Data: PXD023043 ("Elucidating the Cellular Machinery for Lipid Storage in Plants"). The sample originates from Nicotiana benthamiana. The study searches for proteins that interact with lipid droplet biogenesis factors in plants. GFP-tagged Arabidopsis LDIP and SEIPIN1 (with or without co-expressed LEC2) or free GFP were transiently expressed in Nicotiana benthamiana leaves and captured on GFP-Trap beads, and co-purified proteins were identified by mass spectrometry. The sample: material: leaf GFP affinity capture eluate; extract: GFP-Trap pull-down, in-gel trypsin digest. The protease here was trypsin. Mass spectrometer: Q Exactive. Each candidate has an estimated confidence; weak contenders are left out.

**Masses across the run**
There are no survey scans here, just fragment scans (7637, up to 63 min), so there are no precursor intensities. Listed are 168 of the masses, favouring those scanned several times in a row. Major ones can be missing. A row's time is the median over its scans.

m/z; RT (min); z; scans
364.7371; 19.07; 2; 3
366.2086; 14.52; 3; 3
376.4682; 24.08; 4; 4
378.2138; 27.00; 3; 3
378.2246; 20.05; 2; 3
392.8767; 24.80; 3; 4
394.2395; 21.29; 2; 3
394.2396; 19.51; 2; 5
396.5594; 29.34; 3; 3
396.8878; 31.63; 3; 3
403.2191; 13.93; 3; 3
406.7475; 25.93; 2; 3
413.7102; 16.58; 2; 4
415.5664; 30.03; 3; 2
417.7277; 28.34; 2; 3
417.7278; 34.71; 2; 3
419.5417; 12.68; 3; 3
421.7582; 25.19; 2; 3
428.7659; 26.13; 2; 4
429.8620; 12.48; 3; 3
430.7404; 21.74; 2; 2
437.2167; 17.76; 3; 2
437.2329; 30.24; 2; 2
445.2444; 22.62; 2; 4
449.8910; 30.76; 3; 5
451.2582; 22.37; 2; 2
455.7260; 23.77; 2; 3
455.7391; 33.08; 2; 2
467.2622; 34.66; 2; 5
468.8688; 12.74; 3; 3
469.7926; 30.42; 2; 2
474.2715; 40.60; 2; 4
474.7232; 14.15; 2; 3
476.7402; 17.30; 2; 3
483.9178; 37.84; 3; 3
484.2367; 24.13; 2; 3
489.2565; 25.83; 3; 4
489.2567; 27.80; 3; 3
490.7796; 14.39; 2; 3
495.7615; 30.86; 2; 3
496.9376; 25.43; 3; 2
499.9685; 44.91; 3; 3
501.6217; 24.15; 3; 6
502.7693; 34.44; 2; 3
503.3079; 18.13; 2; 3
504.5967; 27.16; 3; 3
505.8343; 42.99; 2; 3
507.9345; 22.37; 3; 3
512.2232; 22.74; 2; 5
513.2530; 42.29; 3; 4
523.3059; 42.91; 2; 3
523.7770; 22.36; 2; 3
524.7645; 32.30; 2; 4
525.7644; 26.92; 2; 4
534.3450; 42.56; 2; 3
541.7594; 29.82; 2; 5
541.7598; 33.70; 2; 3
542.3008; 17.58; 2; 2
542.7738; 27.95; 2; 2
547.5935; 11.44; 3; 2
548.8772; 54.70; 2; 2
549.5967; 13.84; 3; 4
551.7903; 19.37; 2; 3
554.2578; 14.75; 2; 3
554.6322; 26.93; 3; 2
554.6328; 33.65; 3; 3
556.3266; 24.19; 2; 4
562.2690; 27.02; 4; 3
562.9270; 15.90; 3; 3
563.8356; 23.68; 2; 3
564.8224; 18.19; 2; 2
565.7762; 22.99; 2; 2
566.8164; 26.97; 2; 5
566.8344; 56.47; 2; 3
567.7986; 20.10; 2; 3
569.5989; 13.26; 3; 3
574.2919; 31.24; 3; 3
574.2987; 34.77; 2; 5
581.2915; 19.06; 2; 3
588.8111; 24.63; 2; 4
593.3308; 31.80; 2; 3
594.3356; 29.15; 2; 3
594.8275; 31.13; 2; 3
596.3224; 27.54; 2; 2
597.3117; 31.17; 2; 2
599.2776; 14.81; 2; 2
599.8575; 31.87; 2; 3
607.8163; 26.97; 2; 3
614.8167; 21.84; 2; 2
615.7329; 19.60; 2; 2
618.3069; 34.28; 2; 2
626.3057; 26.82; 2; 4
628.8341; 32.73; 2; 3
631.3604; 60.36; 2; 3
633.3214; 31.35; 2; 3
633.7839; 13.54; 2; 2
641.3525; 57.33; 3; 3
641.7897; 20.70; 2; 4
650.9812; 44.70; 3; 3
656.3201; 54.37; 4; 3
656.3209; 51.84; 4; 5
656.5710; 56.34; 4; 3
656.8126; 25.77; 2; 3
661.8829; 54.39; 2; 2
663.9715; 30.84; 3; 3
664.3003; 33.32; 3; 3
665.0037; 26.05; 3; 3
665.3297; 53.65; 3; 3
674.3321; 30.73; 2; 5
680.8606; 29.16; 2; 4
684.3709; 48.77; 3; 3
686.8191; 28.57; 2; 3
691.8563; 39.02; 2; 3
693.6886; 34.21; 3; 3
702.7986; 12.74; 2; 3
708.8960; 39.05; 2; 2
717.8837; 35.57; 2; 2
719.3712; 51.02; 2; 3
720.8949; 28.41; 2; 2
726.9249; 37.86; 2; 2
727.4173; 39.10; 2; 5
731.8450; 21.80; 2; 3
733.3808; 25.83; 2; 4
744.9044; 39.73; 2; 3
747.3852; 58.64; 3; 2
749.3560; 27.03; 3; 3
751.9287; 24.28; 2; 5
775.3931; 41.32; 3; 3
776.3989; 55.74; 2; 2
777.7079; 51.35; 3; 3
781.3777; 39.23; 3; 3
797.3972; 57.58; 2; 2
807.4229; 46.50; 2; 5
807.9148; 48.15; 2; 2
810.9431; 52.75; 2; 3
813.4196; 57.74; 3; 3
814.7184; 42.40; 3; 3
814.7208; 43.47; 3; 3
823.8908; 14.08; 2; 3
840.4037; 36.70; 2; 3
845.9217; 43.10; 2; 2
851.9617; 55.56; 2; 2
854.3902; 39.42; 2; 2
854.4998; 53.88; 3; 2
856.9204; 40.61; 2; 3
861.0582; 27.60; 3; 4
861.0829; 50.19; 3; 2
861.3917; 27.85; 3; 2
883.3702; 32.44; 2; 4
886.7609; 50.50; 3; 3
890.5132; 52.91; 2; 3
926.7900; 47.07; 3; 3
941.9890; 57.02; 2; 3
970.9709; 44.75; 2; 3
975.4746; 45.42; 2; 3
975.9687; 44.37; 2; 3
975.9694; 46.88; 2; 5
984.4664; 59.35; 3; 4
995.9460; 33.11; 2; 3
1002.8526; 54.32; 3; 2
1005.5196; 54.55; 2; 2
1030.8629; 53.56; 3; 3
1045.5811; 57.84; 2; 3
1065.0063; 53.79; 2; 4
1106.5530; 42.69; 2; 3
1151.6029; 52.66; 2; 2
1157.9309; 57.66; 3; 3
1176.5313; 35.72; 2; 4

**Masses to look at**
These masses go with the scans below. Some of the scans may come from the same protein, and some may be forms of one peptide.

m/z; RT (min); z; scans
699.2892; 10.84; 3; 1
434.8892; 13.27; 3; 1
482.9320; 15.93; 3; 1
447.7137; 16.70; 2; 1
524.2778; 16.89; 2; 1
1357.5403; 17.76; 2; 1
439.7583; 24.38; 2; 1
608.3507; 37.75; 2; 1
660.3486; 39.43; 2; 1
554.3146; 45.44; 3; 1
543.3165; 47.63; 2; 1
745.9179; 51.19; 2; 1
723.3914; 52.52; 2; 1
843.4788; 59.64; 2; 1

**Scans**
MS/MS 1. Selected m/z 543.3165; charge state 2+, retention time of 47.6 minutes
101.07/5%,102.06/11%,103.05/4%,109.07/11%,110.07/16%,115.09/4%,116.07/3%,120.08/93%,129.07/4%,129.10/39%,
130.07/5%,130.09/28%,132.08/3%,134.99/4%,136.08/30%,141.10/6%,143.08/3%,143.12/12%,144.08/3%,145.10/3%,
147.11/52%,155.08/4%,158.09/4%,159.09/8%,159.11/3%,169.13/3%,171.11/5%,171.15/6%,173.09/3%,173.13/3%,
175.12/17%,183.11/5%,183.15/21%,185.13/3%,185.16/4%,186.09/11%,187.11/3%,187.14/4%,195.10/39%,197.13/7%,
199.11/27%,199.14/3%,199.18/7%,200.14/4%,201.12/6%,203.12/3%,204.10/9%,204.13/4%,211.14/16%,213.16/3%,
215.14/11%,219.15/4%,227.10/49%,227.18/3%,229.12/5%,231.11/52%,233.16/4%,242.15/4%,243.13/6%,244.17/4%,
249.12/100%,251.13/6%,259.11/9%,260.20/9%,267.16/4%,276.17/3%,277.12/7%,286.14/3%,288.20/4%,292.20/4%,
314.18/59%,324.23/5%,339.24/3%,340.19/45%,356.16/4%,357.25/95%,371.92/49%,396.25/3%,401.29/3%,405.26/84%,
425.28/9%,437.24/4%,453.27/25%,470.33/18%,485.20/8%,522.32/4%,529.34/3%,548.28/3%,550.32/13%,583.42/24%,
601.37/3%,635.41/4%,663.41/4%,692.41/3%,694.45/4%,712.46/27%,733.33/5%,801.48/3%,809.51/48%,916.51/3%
Annotated peaks: y1 +K (147.11), y2 +I (260.20), y3 +P (357.25), y4 +L (470.33), y5 +L (583.42), y6 +E (712.46), y7 +P (809.51), y7^2 (405.26), b2 +EF (277.12), y1-H2O (129.10), y1-NH3 (130.09), y3-H2O (339.24), y6-H2O (694.45), y7-H2O^2 (396.25), b2-H2O (259.11), b3-H2O (356.16), b4-H2O (485.20), a1 (102.06), a2 (249.12), internal LP-CO (183.15), internal PE-CO (199.11), internal LL-CO (199.18), internal LP (211.14), internal EL-CO (215.14), internal PE (227.10), internal LL (227.18), internal EL (243.13), internal LLP (324.23), internal PEL (340.19), internal PELL (453.27), internal PELLP (550.32), internal PELLPI (663.41), F immonium (120.08)
Shortlist:
1) EFPELLPIK | confident, 99%
Source protein: UDP-glucose 4,6-dehydratase (LOC104226119, A0A1U7W8H4, Nicotiana sylvestris)

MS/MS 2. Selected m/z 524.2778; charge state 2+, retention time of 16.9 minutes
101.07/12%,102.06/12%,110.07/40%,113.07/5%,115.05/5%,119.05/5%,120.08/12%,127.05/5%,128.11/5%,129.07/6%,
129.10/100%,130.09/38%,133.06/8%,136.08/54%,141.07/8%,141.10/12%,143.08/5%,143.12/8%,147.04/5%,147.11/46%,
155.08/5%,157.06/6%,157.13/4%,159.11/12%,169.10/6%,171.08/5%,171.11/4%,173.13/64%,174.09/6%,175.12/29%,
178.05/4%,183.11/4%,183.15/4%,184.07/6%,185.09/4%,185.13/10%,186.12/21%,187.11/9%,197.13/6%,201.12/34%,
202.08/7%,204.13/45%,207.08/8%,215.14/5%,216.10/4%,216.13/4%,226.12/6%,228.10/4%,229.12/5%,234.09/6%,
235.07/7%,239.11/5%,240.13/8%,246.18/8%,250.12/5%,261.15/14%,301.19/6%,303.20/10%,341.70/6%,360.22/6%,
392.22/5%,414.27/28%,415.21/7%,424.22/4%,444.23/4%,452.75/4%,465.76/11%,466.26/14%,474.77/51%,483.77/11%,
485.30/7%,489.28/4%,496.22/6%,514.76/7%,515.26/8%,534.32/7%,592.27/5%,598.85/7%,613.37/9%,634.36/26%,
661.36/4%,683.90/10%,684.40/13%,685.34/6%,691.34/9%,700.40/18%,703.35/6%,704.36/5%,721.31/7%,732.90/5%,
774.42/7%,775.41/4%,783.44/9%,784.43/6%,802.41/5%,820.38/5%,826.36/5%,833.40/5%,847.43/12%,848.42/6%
Annotated peaks: y1 +K (147.11), y2 +G (204.13), y4 +PL (414.27), y5 +A (485.30), y7 +GA (613.37), y8 +S (700.40), y9 +M[Oxidation] (847.43), y9^2 (424.22), b2 +TV (201.12), y1-H2O (129.10), y1-NH3 (130.09), y2-H2O (186.12), y2-NH3 (187.11), y8-H2O^2 (341.70), y9-CH4SO (783.44), y9-CH4SO^2 (392.22), y9-H2O^2 (415.21), b2-H2O (183.11), a2 (173.13), internal SGA (216.10), internal AAP (240.13)
Shortlist:
1) TVM[Oxidation]SGAAPLGK | confident, 99%
Source protein: 4-coumarate--CoA ligase 1 (4CL1, O24145, Nicotiana tabacum) (or a close relative)

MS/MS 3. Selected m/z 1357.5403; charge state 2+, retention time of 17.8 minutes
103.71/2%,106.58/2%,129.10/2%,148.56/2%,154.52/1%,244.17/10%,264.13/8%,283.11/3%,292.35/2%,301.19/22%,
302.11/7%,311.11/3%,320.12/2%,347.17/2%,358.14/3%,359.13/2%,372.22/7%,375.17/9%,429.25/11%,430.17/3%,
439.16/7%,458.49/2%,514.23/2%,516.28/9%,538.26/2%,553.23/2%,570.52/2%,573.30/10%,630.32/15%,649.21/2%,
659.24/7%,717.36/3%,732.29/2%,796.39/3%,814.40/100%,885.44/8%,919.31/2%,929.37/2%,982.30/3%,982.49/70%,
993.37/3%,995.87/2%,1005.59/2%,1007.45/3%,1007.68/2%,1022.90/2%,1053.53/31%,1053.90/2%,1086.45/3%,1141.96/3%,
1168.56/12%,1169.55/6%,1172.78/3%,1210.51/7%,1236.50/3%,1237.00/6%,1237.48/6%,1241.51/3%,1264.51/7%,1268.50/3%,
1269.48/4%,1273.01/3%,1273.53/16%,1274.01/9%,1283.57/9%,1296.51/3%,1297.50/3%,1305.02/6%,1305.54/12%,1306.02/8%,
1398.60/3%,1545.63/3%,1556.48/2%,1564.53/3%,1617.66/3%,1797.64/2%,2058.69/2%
Annotated peaks: no assignments
Shortlist: no reliable match

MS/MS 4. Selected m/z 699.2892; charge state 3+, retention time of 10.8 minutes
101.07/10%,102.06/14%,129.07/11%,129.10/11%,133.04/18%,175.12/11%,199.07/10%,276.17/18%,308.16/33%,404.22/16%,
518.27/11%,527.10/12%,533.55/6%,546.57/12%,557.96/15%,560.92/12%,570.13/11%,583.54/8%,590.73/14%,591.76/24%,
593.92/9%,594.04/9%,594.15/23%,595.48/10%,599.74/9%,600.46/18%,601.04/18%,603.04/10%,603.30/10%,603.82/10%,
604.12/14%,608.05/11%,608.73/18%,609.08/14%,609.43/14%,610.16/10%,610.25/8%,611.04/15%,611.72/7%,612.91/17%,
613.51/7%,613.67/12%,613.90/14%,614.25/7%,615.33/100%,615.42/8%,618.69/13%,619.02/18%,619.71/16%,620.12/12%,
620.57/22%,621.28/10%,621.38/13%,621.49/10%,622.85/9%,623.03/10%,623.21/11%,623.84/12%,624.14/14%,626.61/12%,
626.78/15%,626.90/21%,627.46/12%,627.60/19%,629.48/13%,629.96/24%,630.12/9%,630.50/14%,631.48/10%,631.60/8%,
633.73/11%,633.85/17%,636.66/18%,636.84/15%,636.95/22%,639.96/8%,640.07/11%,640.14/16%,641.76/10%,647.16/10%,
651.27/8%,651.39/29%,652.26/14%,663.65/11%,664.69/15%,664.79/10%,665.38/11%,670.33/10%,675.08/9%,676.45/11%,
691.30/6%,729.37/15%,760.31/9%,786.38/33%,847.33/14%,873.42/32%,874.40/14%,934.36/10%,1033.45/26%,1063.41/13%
Annotated peaks: y1 +R (175.12), y2 +T (276.17), y3 +Q (404.22), y4 +N (518.27), y5 +P (615.33), y5^2 (308.16), y6 +N (729.37), y7 +G (786.38), y8 +S (873.42), y9 +C[Carbamidomethyl] (1033.45), b2 +GA (129.07), b8 (760.31), b9 +S (847.33), b10 +S (934.36), b11 +E (1063.41), a2 (101.07), E immonium (102.06), C(cam) immonium (133.04)
Shortlist:
1) GAEKDDSGSSEC[Carbamidomethyl]SGNPNQTR | confident, 99%
Source protein: UDP-glucose 4,6-dehydratase (LOC104226119, A0A1U7W8H4, Nicotiana sylvestris)

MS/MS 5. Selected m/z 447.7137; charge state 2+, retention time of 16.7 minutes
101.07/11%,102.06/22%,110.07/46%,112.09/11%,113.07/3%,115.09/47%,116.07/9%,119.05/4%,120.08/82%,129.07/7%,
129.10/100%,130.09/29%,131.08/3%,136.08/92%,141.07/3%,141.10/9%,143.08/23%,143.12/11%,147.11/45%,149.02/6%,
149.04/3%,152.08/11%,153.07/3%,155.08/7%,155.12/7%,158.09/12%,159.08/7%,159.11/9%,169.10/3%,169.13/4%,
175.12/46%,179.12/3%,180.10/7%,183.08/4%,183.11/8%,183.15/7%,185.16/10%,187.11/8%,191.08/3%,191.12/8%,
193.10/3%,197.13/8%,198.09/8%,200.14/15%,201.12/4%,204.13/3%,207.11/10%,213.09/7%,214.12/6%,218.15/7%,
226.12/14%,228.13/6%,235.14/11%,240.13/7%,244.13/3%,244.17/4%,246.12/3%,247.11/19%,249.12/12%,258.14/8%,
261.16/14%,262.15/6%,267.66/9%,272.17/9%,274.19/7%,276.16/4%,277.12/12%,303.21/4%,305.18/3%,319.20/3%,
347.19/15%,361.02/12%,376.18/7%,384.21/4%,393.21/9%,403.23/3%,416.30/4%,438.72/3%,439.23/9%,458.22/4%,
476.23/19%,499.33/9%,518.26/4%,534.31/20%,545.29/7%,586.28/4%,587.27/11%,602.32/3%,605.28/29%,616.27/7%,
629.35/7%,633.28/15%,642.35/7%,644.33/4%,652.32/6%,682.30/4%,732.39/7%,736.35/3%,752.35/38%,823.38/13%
Annotated peaks: y1 +K (147.11), y2 +E (276.16), y3 +A (347.19), y4 +E (476.23), y5 +E (605.28), y6 +F (752.35), y7 +A (823.38), b2 +AA (143.08), y1-H2O (129.10), y1-NH3 (130.09), y2-H2O (258.14), y4-H2O (458.22), y5-H2O (587.27), a2 (115.09), a3 (262.15), E immonium (102.06), F immonium (120.08)
Shortlist:
1) AAFEEAEK | confident, 99%
Source protein: Calreticulin (LOC104249802, A0A1U7YNC1, Nicotiana sylvestris)

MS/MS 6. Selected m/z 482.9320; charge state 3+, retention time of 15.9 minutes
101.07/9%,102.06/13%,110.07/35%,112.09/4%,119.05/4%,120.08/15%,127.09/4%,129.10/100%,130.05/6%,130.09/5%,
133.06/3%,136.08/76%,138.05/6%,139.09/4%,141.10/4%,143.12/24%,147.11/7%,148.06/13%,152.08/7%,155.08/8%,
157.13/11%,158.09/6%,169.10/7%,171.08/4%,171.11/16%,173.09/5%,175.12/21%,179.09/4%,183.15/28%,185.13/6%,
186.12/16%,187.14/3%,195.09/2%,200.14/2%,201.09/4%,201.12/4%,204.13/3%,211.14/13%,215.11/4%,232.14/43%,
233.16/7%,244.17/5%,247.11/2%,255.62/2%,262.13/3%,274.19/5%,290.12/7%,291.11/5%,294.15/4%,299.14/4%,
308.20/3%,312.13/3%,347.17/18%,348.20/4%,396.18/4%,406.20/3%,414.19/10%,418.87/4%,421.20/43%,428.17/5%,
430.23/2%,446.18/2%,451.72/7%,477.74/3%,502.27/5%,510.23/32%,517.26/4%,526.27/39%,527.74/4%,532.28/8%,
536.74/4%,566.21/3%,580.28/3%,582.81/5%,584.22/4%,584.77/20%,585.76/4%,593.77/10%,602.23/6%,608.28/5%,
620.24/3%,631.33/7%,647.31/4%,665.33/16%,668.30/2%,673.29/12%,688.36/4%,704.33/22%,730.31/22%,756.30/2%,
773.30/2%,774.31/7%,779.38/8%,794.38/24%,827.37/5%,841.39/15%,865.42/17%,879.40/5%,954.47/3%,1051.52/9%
Annotated peaks: y1 +R (175.12), y2 +V (274.19), y5 +GSN (532.28), y6 +D (647.31), y7 +G (704.33), y8 +H (841.39), y8^2 (421.20), y9 +I (954.47), y9^2 (477.74), y10 +P (1051.52), y10^2 (526.27), y11^2 +L (582.81), y12^2 +P (631.33), b2 +GK (186.12), y1-NH3 (158.09), y10-H2O^2 (517.26), b2-NH3 (169.10), internal PLP (308.20), internal PIH (348.20), H immonium (110.07), R-NH3 immonium (112.09)
Shortlist:
1) GKPLPIHGDGSNVR | confident, 99%
Source protein: UDP-glucose 4,6-dehydratase (LOC104226119, A0A1U7W8H4, Nicotiana sylvestris)

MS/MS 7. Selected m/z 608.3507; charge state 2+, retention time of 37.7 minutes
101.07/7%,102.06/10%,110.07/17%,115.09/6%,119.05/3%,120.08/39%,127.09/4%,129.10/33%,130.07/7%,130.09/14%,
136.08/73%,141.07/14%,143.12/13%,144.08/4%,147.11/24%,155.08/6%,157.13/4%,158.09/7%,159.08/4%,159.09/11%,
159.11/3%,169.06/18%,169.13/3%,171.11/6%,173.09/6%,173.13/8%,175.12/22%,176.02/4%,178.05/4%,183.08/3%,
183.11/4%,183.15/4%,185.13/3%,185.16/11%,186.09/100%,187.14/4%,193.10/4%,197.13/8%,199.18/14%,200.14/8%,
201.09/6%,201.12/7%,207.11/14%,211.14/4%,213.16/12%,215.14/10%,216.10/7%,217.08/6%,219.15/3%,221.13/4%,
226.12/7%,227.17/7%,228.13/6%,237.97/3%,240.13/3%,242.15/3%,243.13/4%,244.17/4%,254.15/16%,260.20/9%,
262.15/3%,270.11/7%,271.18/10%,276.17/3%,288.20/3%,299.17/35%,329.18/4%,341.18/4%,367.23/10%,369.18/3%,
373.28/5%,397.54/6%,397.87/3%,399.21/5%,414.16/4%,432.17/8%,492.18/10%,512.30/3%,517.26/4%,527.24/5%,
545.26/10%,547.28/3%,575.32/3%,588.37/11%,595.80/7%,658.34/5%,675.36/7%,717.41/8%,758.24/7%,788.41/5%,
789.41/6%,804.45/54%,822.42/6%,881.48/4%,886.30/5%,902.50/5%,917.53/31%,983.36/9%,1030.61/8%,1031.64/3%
Annotated peaks: y1 +K (147.11), y2 +I (260.20), y3 +I (373.28), y5 +SQ (588.37), y6 +E (717.41), y7 +S (804.45), y8 +L (917.53), y9 +L (1030.61), b2 +AN (186.09), b3 +L (299.17), y1-H2O (129.10), y1-NH3 (130.09), b2-NH3 (169.06), a2 (158.09), a3 (271.18), internal SQI (329.18), internal SESQ (432.17), Q immonium (101.07), E immonium (102.06)
Shortlist:
1) ANLLSESQIIK | confident, 99%
Source protein: Probable ATP synthase 24 kDa subunit, mitochondrial (LOC104234860, A0A1U7XJY3, Nicotiana sylvestris)

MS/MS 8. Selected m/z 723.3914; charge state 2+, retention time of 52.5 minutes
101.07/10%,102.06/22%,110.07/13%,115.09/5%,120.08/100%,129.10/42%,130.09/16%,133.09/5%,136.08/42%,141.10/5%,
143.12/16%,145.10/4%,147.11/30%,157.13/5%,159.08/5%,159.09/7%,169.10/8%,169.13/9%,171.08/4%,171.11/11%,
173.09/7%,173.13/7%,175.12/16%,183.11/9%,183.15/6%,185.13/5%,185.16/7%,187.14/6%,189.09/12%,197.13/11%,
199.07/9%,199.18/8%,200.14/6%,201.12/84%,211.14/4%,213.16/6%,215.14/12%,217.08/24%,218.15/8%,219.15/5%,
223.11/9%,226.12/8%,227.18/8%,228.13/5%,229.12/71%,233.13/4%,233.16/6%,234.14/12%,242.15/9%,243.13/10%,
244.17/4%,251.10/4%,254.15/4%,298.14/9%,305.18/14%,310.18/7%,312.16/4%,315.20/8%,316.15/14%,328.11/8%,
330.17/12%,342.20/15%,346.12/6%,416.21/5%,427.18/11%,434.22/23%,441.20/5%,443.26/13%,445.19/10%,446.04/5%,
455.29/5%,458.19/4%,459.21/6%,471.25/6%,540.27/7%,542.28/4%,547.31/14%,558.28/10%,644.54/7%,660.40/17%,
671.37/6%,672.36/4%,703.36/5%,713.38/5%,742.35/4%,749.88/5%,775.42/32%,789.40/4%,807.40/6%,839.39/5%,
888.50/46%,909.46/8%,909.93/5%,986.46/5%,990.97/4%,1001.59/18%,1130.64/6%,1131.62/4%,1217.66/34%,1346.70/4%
Annotated peaks: y1 +K (147.11), y2 +S (234.14), y3 +A (305.18), y4 +E (434.22), y5 +I (547.31), y6 +L (660.40), y7 +D (775.42), y8 +L (888.50), y9 +I (1001.59), y10 +E (1130.64), y11 +S (1217.66), y12 +E (1346.70), b2 +VE (229.12), b3 +S (316.15), b4 +E (445.19), b5 +I (558.28), b6 +L (671.37), y1-H2O (129.10), y1-NH3 (130.09), y4-H2O (416.21), b3-H2O (298.14), b4-H2O (427.18), b5-H2O (540.27), a2 (201.12), internal AS (159.08), internal ES-CO (189.09), internal ES-H2O (199.07), internal IL-CO (199.18), internal EI-CO (215.14), internal ES (217.08), internal IL (227.18), internal EI (243.13), internal SEI-H2O (312.16), internal ESE-H2O (328.11), internal SEI (330.17), internal ILD (342.20), internal ESE (346.12), internal ILDL (455.29), internal ESEI (459.21), internal EILD (471.25), E immonium (102.06)
Shortlist:
1) VESEILDLIEASK | confident, 99%
Source protein: ATP synthase subunit O, mitochondrial (LOC104210943, A0A1U7UVI9, Nicotiana sylvestris)

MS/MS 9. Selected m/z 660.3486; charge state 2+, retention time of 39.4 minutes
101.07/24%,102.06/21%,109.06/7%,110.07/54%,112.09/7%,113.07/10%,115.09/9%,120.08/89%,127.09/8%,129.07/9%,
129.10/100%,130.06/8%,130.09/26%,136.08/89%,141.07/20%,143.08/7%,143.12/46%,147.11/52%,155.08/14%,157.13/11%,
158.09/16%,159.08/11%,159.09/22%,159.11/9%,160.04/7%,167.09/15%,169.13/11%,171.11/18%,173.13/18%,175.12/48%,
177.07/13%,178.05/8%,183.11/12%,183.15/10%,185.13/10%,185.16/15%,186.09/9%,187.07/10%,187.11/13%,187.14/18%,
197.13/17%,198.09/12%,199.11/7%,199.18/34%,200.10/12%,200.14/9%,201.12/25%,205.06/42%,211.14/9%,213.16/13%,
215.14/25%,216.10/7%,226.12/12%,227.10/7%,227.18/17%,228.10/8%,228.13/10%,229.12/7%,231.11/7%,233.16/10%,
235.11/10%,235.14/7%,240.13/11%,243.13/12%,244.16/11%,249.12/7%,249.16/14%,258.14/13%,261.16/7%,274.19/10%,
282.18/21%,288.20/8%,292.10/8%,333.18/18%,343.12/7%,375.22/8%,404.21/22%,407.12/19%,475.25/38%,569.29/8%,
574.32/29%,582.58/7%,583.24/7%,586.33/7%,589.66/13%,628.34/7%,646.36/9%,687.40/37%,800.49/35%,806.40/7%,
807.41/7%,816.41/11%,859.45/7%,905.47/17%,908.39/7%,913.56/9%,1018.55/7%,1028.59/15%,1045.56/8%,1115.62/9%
Annotated peaks: y1 +K (147.11), y3 +GE (333.18), y4 +A (404.21), y5 +A (475.25), y6 +V (574.32), y7 +L (687.40), y8 +L (800.49), y10 +DL (1028.59), y11 +S (1115.62), b2 +M[Oxidation]G (205.06), b3 +S (292.10), b4 +D (407.12), y1-H2O (129.10), y1-NH3 (130.09), y2-H2O (258.14), b2-CH4SO (141.07), b3-CH4SO (228.10), b4-CH4SO (343.12), b6-CH4SO (569.29), a2 (177.07), internal AAG (200.10), E immonium (102.06)
Shortlist:
1) M[Oxidation]GSDLLLVAAGEK | confident, 99%
Source protein: Pentatricopeptide repeat-containing protein At4g35850, mitochondrial (LOC104227648, A0A1U7WVG3, Nicotiana sylvestris)

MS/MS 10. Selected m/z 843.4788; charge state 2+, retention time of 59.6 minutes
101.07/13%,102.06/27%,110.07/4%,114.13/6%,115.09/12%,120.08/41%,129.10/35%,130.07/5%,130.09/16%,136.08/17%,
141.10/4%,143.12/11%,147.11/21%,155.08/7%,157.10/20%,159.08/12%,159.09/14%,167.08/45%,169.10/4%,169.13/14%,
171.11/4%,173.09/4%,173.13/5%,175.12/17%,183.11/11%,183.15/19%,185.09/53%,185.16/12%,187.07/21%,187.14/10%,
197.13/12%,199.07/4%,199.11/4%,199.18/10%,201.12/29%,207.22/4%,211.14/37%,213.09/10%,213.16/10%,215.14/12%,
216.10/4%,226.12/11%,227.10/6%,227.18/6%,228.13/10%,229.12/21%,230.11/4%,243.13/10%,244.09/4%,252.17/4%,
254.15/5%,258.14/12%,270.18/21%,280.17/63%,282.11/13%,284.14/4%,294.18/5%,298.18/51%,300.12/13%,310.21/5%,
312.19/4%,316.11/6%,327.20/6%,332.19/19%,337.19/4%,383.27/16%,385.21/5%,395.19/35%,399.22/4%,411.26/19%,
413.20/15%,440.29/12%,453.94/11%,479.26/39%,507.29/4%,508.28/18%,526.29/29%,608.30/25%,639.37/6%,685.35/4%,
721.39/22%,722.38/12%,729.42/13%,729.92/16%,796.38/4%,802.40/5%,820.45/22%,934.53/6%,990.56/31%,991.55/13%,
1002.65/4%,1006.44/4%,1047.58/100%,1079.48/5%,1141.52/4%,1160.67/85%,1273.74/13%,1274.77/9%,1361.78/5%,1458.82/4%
Annotated peaks: y1 +K (147.11), y3 +GQ (332.19), y4 +F (479.26), y5 +E (608.30), y6 +I (721.39), y7 +V (820.45), y9 +GL (990.56), y10 +G (1047.58), y11 +L (1160.67), y12 +I (1273.74), y14^2 +PS (729.42), b2 +ID (229.12), b4 +PS (413.20), b5 +I (526.29), b6 +L (639.37), y1-H2O (129.10), y1-NH3 (130.09), y2-NH3 (258.14), b4-H2O (395.19), b5-H2O (508.28), a2 (201.12), a3 (298.18), a4 (385.21), internal LG-CO (143.12), internal PS-CO (157.10), internal PS-H2O (167.08), internal LG (171.11), internal PS (185.09), internal LV-CO (185.16), internal IL-CO (199.18), internal DP (213.09), internal LV (213.16), internal IE-CO (215.14), internal IL (227.18), internal LGG (228.13), internal IE (243.13), internal GLV (270.18), internal DPS-H2O (282.11), internal DPS (300.12), internal GGLV (327.20), internal GLVI (383.27), internal PSIL (411.26), Q immonium (101.07), E immonium (102.06), F immonium (120.08), y14^2 13C (729.92)
Shortlist:
1) IDPSILGGLVIEFGQK | confident, 99%
Source protein: ATP synthase subunit O, mitochondrial (LOC104210943, A0A1U7UVI9, Nicotiana sylvestris)

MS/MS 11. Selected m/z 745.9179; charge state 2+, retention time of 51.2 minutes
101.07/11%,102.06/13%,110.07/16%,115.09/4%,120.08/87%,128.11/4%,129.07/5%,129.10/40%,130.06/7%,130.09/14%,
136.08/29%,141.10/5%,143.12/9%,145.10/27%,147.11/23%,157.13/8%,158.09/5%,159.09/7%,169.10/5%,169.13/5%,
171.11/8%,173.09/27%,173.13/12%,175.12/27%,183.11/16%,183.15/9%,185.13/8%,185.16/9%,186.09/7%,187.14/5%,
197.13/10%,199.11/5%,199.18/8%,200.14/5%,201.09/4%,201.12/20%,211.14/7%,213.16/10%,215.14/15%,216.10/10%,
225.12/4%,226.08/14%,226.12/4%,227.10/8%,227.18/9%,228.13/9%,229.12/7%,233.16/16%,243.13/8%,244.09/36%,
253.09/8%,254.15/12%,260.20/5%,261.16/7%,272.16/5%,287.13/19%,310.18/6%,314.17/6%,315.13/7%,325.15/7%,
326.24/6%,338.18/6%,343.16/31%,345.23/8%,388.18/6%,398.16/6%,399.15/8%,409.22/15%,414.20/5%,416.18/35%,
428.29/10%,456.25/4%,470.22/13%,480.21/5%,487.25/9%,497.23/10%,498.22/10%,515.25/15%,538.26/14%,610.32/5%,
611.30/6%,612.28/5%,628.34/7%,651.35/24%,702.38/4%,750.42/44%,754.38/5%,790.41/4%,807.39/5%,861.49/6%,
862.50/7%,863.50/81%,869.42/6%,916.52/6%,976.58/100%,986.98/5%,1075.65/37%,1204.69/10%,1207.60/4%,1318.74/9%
Annotated peaks: y1 +R (175.12), y2 +Y (338.18), y3 +A (409.22), y4 +E (538.26), y5 +I (651.35), y6 +V (750.42), y7 +I (863.50), y8 +I (976.58), y9 +V (1075.65), y10 +E (1204.69), y11 +N (1318.74), b2 +TA (173.09), b3 +N (287.13), b4 +E (416.18), b5 +V (515.25), b6 +I (628.34), y1-NH3 (158.09), b4-H2O (398.16), b4-NH3 (399.15), b5-H2O (497.23), b5-NH3 (498.22), b6-H2O (610.32), b6-NH3 (611.30), a2 (145.10), a4 (388.18), a5 (487.25), internal VI-CO (185.16), internal AN (186.09), internal II-CO (199.18), internal EA (201.09), internal EV-CO (201.12), internal VI (213.16), internal IE-CO (215.14), internal NE-CO (216.10), internal IE-H2O (225.12), internal NE-H2O (226.08), internal II (227.18), internal EV (229.12), internal IE (243.13), internal NE (244.09), internal IEA (314.17), internal ANE (315.13), internal NEV-H2O (325.15), internal VII (326.24), internal NEV (343.16), internal ANEV (414.20), internal NEVI (456.25), E immonium (102.06), Y immonium (136.08)
Shortlist:
1) TANEVIIVIEAYR | confident, 99%
Source protein: Stem-specific protein TSJT1-like (LOC107810217, A0A1S4BNK5, Nicotiana tabacum)

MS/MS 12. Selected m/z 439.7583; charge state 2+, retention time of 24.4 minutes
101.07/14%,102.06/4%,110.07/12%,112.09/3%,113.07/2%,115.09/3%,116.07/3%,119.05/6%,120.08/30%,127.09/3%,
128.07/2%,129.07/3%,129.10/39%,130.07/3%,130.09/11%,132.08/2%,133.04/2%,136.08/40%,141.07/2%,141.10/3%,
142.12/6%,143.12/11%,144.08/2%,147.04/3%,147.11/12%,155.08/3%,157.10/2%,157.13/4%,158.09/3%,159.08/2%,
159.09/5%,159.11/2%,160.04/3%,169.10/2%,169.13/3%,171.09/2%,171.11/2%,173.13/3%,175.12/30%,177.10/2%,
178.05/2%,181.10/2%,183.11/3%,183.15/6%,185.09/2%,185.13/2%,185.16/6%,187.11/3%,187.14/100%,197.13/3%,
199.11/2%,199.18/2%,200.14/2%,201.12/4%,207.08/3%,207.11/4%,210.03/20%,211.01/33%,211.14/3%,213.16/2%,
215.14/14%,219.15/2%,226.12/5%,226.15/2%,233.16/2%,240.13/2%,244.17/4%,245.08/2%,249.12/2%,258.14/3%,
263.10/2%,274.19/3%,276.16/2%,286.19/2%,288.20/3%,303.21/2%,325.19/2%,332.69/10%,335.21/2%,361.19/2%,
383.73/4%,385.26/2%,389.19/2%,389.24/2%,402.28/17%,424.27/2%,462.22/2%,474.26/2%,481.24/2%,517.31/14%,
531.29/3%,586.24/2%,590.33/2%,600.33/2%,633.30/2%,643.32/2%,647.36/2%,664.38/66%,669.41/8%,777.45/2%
Annotated peaks: y1 +R (175.12), y2 +K (303.21), y3 +V (402.28), y4 +D (517.31), y5 +F (664.38), y5^2 (332.69), y6^2 +I (389.24), b2 +TI (215.14), y1-NH3 (158.09), y2-NH3 (286.19), y3-NH3 (385.26), y5-NH3 (647.36), b2-H2O (197.13), a2 (187.14), internal FD (263.10), R-NH3 immonium (112.09), F immonium (120.08)
Shortlist:
1) TIFDVKR | confident, 99%
Source protein: Luminal-binding protein 5 (BIP5, Q03685, Nicotiana tabacum)

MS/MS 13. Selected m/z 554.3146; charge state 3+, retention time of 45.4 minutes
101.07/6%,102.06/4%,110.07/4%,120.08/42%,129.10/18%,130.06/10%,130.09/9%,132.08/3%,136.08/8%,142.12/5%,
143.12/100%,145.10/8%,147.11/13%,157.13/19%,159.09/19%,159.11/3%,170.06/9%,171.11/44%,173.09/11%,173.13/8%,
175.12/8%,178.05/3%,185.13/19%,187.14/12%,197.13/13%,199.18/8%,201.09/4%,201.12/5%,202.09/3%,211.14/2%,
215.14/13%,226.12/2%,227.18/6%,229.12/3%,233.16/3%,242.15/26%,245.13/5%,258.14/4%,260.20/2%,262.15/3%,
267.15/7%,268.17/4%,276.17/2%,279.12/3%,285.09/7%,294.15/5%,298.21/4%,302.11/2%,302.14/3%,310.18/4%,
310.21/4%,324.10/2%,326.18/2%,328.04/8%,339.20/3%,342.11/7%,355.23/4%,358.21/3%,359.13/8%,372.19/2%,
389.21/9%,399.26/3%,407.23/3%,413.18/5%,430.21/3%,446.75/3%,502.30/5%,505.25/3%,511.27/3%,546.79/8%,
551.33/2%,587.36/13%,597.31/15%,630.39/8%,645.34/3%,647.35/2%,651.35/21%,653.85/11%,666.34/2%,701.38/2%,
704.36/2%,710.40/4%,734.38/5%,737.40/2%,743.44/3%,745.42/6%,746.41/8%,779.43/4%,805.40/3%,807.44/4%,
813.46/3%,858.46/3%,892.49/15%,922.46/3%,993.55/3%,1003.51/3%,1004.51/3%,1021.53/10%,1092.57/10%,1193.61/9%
Annotated peaks: y1 +K (147.11), y3 +NQ (389.21), y5 +KI (630.39), y6 +D (745.42), y7 +F (892.49), y7^2 (446.75), y8 +E (1021.53), y8^2 (511.27), y9 +A (1092.57), y9^2 (546.79), y10 +T (1193.61), y10^2 (597.31), y11^2 +L (653.85), y12^2 +L (710.40), b2 +GI (171.11), b3 +A (242.15), b4 +L (355.23), y1-H2O (129.10), y1-NH3 (130.09), y2-NH3 (258.14), y3-NH3 (372.19), y8-NH3 (1004.51), y11-NH3^2 (645.34), y12-H2O^2 (701.38), y13-NH3^2 (737.40), a2 (143.12), internal TA-CO (145.10), internal IA-CO (157.13), internal TA (173.09), internal IA (185.13), internal LT-CO (187.14), internal LT-H2O (197.13), internal LL-CO (199.18), internal AE (201.09), internal LT (215.14), internal LL (227.18), internal IAL (298.21), internal TAE (302.14), internal ALLT (399.26), Q immonium (101.07), E immonium (102.06), F immonium (120.08)
Shortlist:
1) GIALLTAEFDKINQK | confident, 99%
Source protein: Probable ATP synthase 24 kDa subunit, mitochondrial (LOC104234860, A0A1U7XJY3, Nicotiana sylvestris)

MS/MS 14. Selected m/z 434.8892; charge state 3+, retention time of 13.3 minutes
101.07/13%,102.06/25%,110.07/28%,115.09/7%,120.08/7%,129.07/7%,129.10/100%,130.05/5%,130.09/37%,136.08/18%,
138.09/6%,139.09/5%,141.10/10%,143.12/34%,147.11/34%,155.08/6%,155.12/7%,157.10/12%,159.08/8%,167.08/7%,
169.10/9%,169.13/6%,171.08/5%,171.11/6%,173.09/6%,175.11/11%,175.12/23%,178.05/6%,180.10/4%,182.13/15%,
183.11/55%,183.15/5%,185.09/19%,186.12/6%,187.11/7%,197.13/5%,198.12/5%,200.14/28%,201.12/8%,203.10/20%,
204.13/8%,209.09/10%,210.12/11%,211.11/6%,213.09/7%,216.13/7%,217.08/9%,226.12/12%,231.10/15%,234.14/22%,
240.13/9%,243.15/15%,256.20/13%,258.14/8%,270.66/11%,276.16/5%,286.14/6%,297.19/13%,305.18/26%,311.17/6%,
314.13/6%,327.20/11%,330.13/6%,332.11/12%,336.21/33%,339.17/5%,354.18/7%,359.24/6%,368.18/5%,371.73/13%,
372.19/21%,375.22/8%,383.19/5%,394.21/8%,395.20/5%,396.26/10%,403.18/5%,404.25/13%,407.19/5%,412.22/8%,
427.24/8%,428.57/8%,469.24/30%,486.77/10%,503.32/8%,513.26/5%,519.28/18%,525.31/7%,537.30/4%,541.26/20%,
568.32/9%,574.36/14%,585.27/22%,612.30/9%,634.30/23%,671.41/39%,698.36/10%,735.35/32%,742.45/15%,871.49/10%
Annotated peaks: y1 +K (147.11), y2 +S (234.14), y3 +A (305.18), y4 +V (404.25), y5 +D (519.28), y6 +D (634.30), y7 +T (735.35), b2 +NK (243.15), b3 +E (372.19), b4 +P (469.24), y1-H2O (129.10), y1-NH3 (130.09), y2-H2O (216.13), b2-NH3 (226.12), b3-H2O (354.18), internal VAS-H2O (240.13), internal VAS (258.14), internal DVA (286.14), internal DDV (330.13), internal TDD (332.11), E immonium (102.06)
Shortlist:
1) NKEPVTDDVASK | confident, 99%
Source protein: Pentatricopeptide repeat-containing protein At4g35850, mitochondrial (LOC104227648, A0A1U7WVG3, Nicotiana sylvestris)

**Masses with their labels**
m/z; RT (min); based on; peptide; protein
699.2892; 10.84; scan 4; GAEKDDSGSSEC[Carbamidomethyl]SGNPNQTR; UDP-glucose 4,6-dehydratase (A0A1U7W8H4)
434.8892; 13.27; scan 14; NKEPVTDDVASK; Pentatricopeptide repeat-containing protein At4g35850, mitochondrial (A0A1U7WVG3)
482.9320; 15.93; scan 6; GKPLPIHGDGSNVR; UDP-glucose 4,6-dehydratase (A0A1U7W8H4)
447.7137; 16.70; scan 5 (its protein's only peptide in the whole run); AAFEEAEK; Calreticulin (A0A1U7YNC1) (rests on one peptide)
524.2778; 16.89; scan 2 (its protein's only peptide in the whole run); TVM[Oxidation]SGAAPLGK; 4CL1 (or a close relative) (rests on one peptide)
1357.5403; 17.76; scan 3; not assigned; -
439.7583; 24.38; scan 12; TIFDVKR; BIP5
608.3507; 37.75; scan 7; ANLLSESQIIK; Probable ATP synthase 24 kDa subunit, mitochondrial (A0A1U7XJY3)
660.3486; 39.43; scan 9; M[Oxidation]GSDLLLVAAGEK; Pentatricopeptide repeat-containing protein At4g35850, mitochondrial (A0A1U7WVG3)
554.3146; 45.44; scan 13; GIALLTAEFDKINQK; Probable ATP synthase 24 kDa subunit, mitochondrial (A0A1U7XJY3)
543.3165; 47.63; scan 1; EFPELLPIK; UDP-glucose 4,6-dehydratase (A0A1U7W8H4)
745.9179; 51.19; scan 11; TANEVIIVIEAYR; Stem-specific protein TSJT1-like (A0A1S4BNK5)
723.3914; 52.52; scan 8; VESEILDLIEASK; ATP synthase subunit O, mitochondrial (A0A1U7UVI9)
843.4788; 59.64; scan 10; IDPSILGGLVIEFGQK; ATP synthase subunit O, mitochondrial (A0A1U7UVI9)

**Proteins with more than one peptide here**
- Scans 1, 4 and 6: 3 peptides of UDP-glucose 4,6-dehydratase (LOC104226119, A0A1U7W8H4, Nicotiana sylvestris). These scans cover residues 210-223, 349-368 and 647-655 of its 671 residues.
- Scans 7 and 13: 2 peptides of Probable ATP synthase 24 kDa subunit, mitochondrial (LOC104234860, A0A1U7XJY3, Nicotiana sylvestris). These scans cover residues 96-106 and 167-181 of its 242 residues.
- Scans 8 and 10: 2 peptides of ATP synthase subunit O, mitochondrial (LOC104210943, A0A1U7UVI9, Nicotiana sylvestris). These scans cover residues 80-92 and 200-215 of its 238 residues.
- Scans 9 and 14: 2 peptides of Pentatricopeptide repeat-containing protein At4g35850, mitochondrial (LOC104227648, A0A1U7WVG3, Nicotiana sylvestris). These scans cover residues 191-202 and 365-377 of its 447 residues.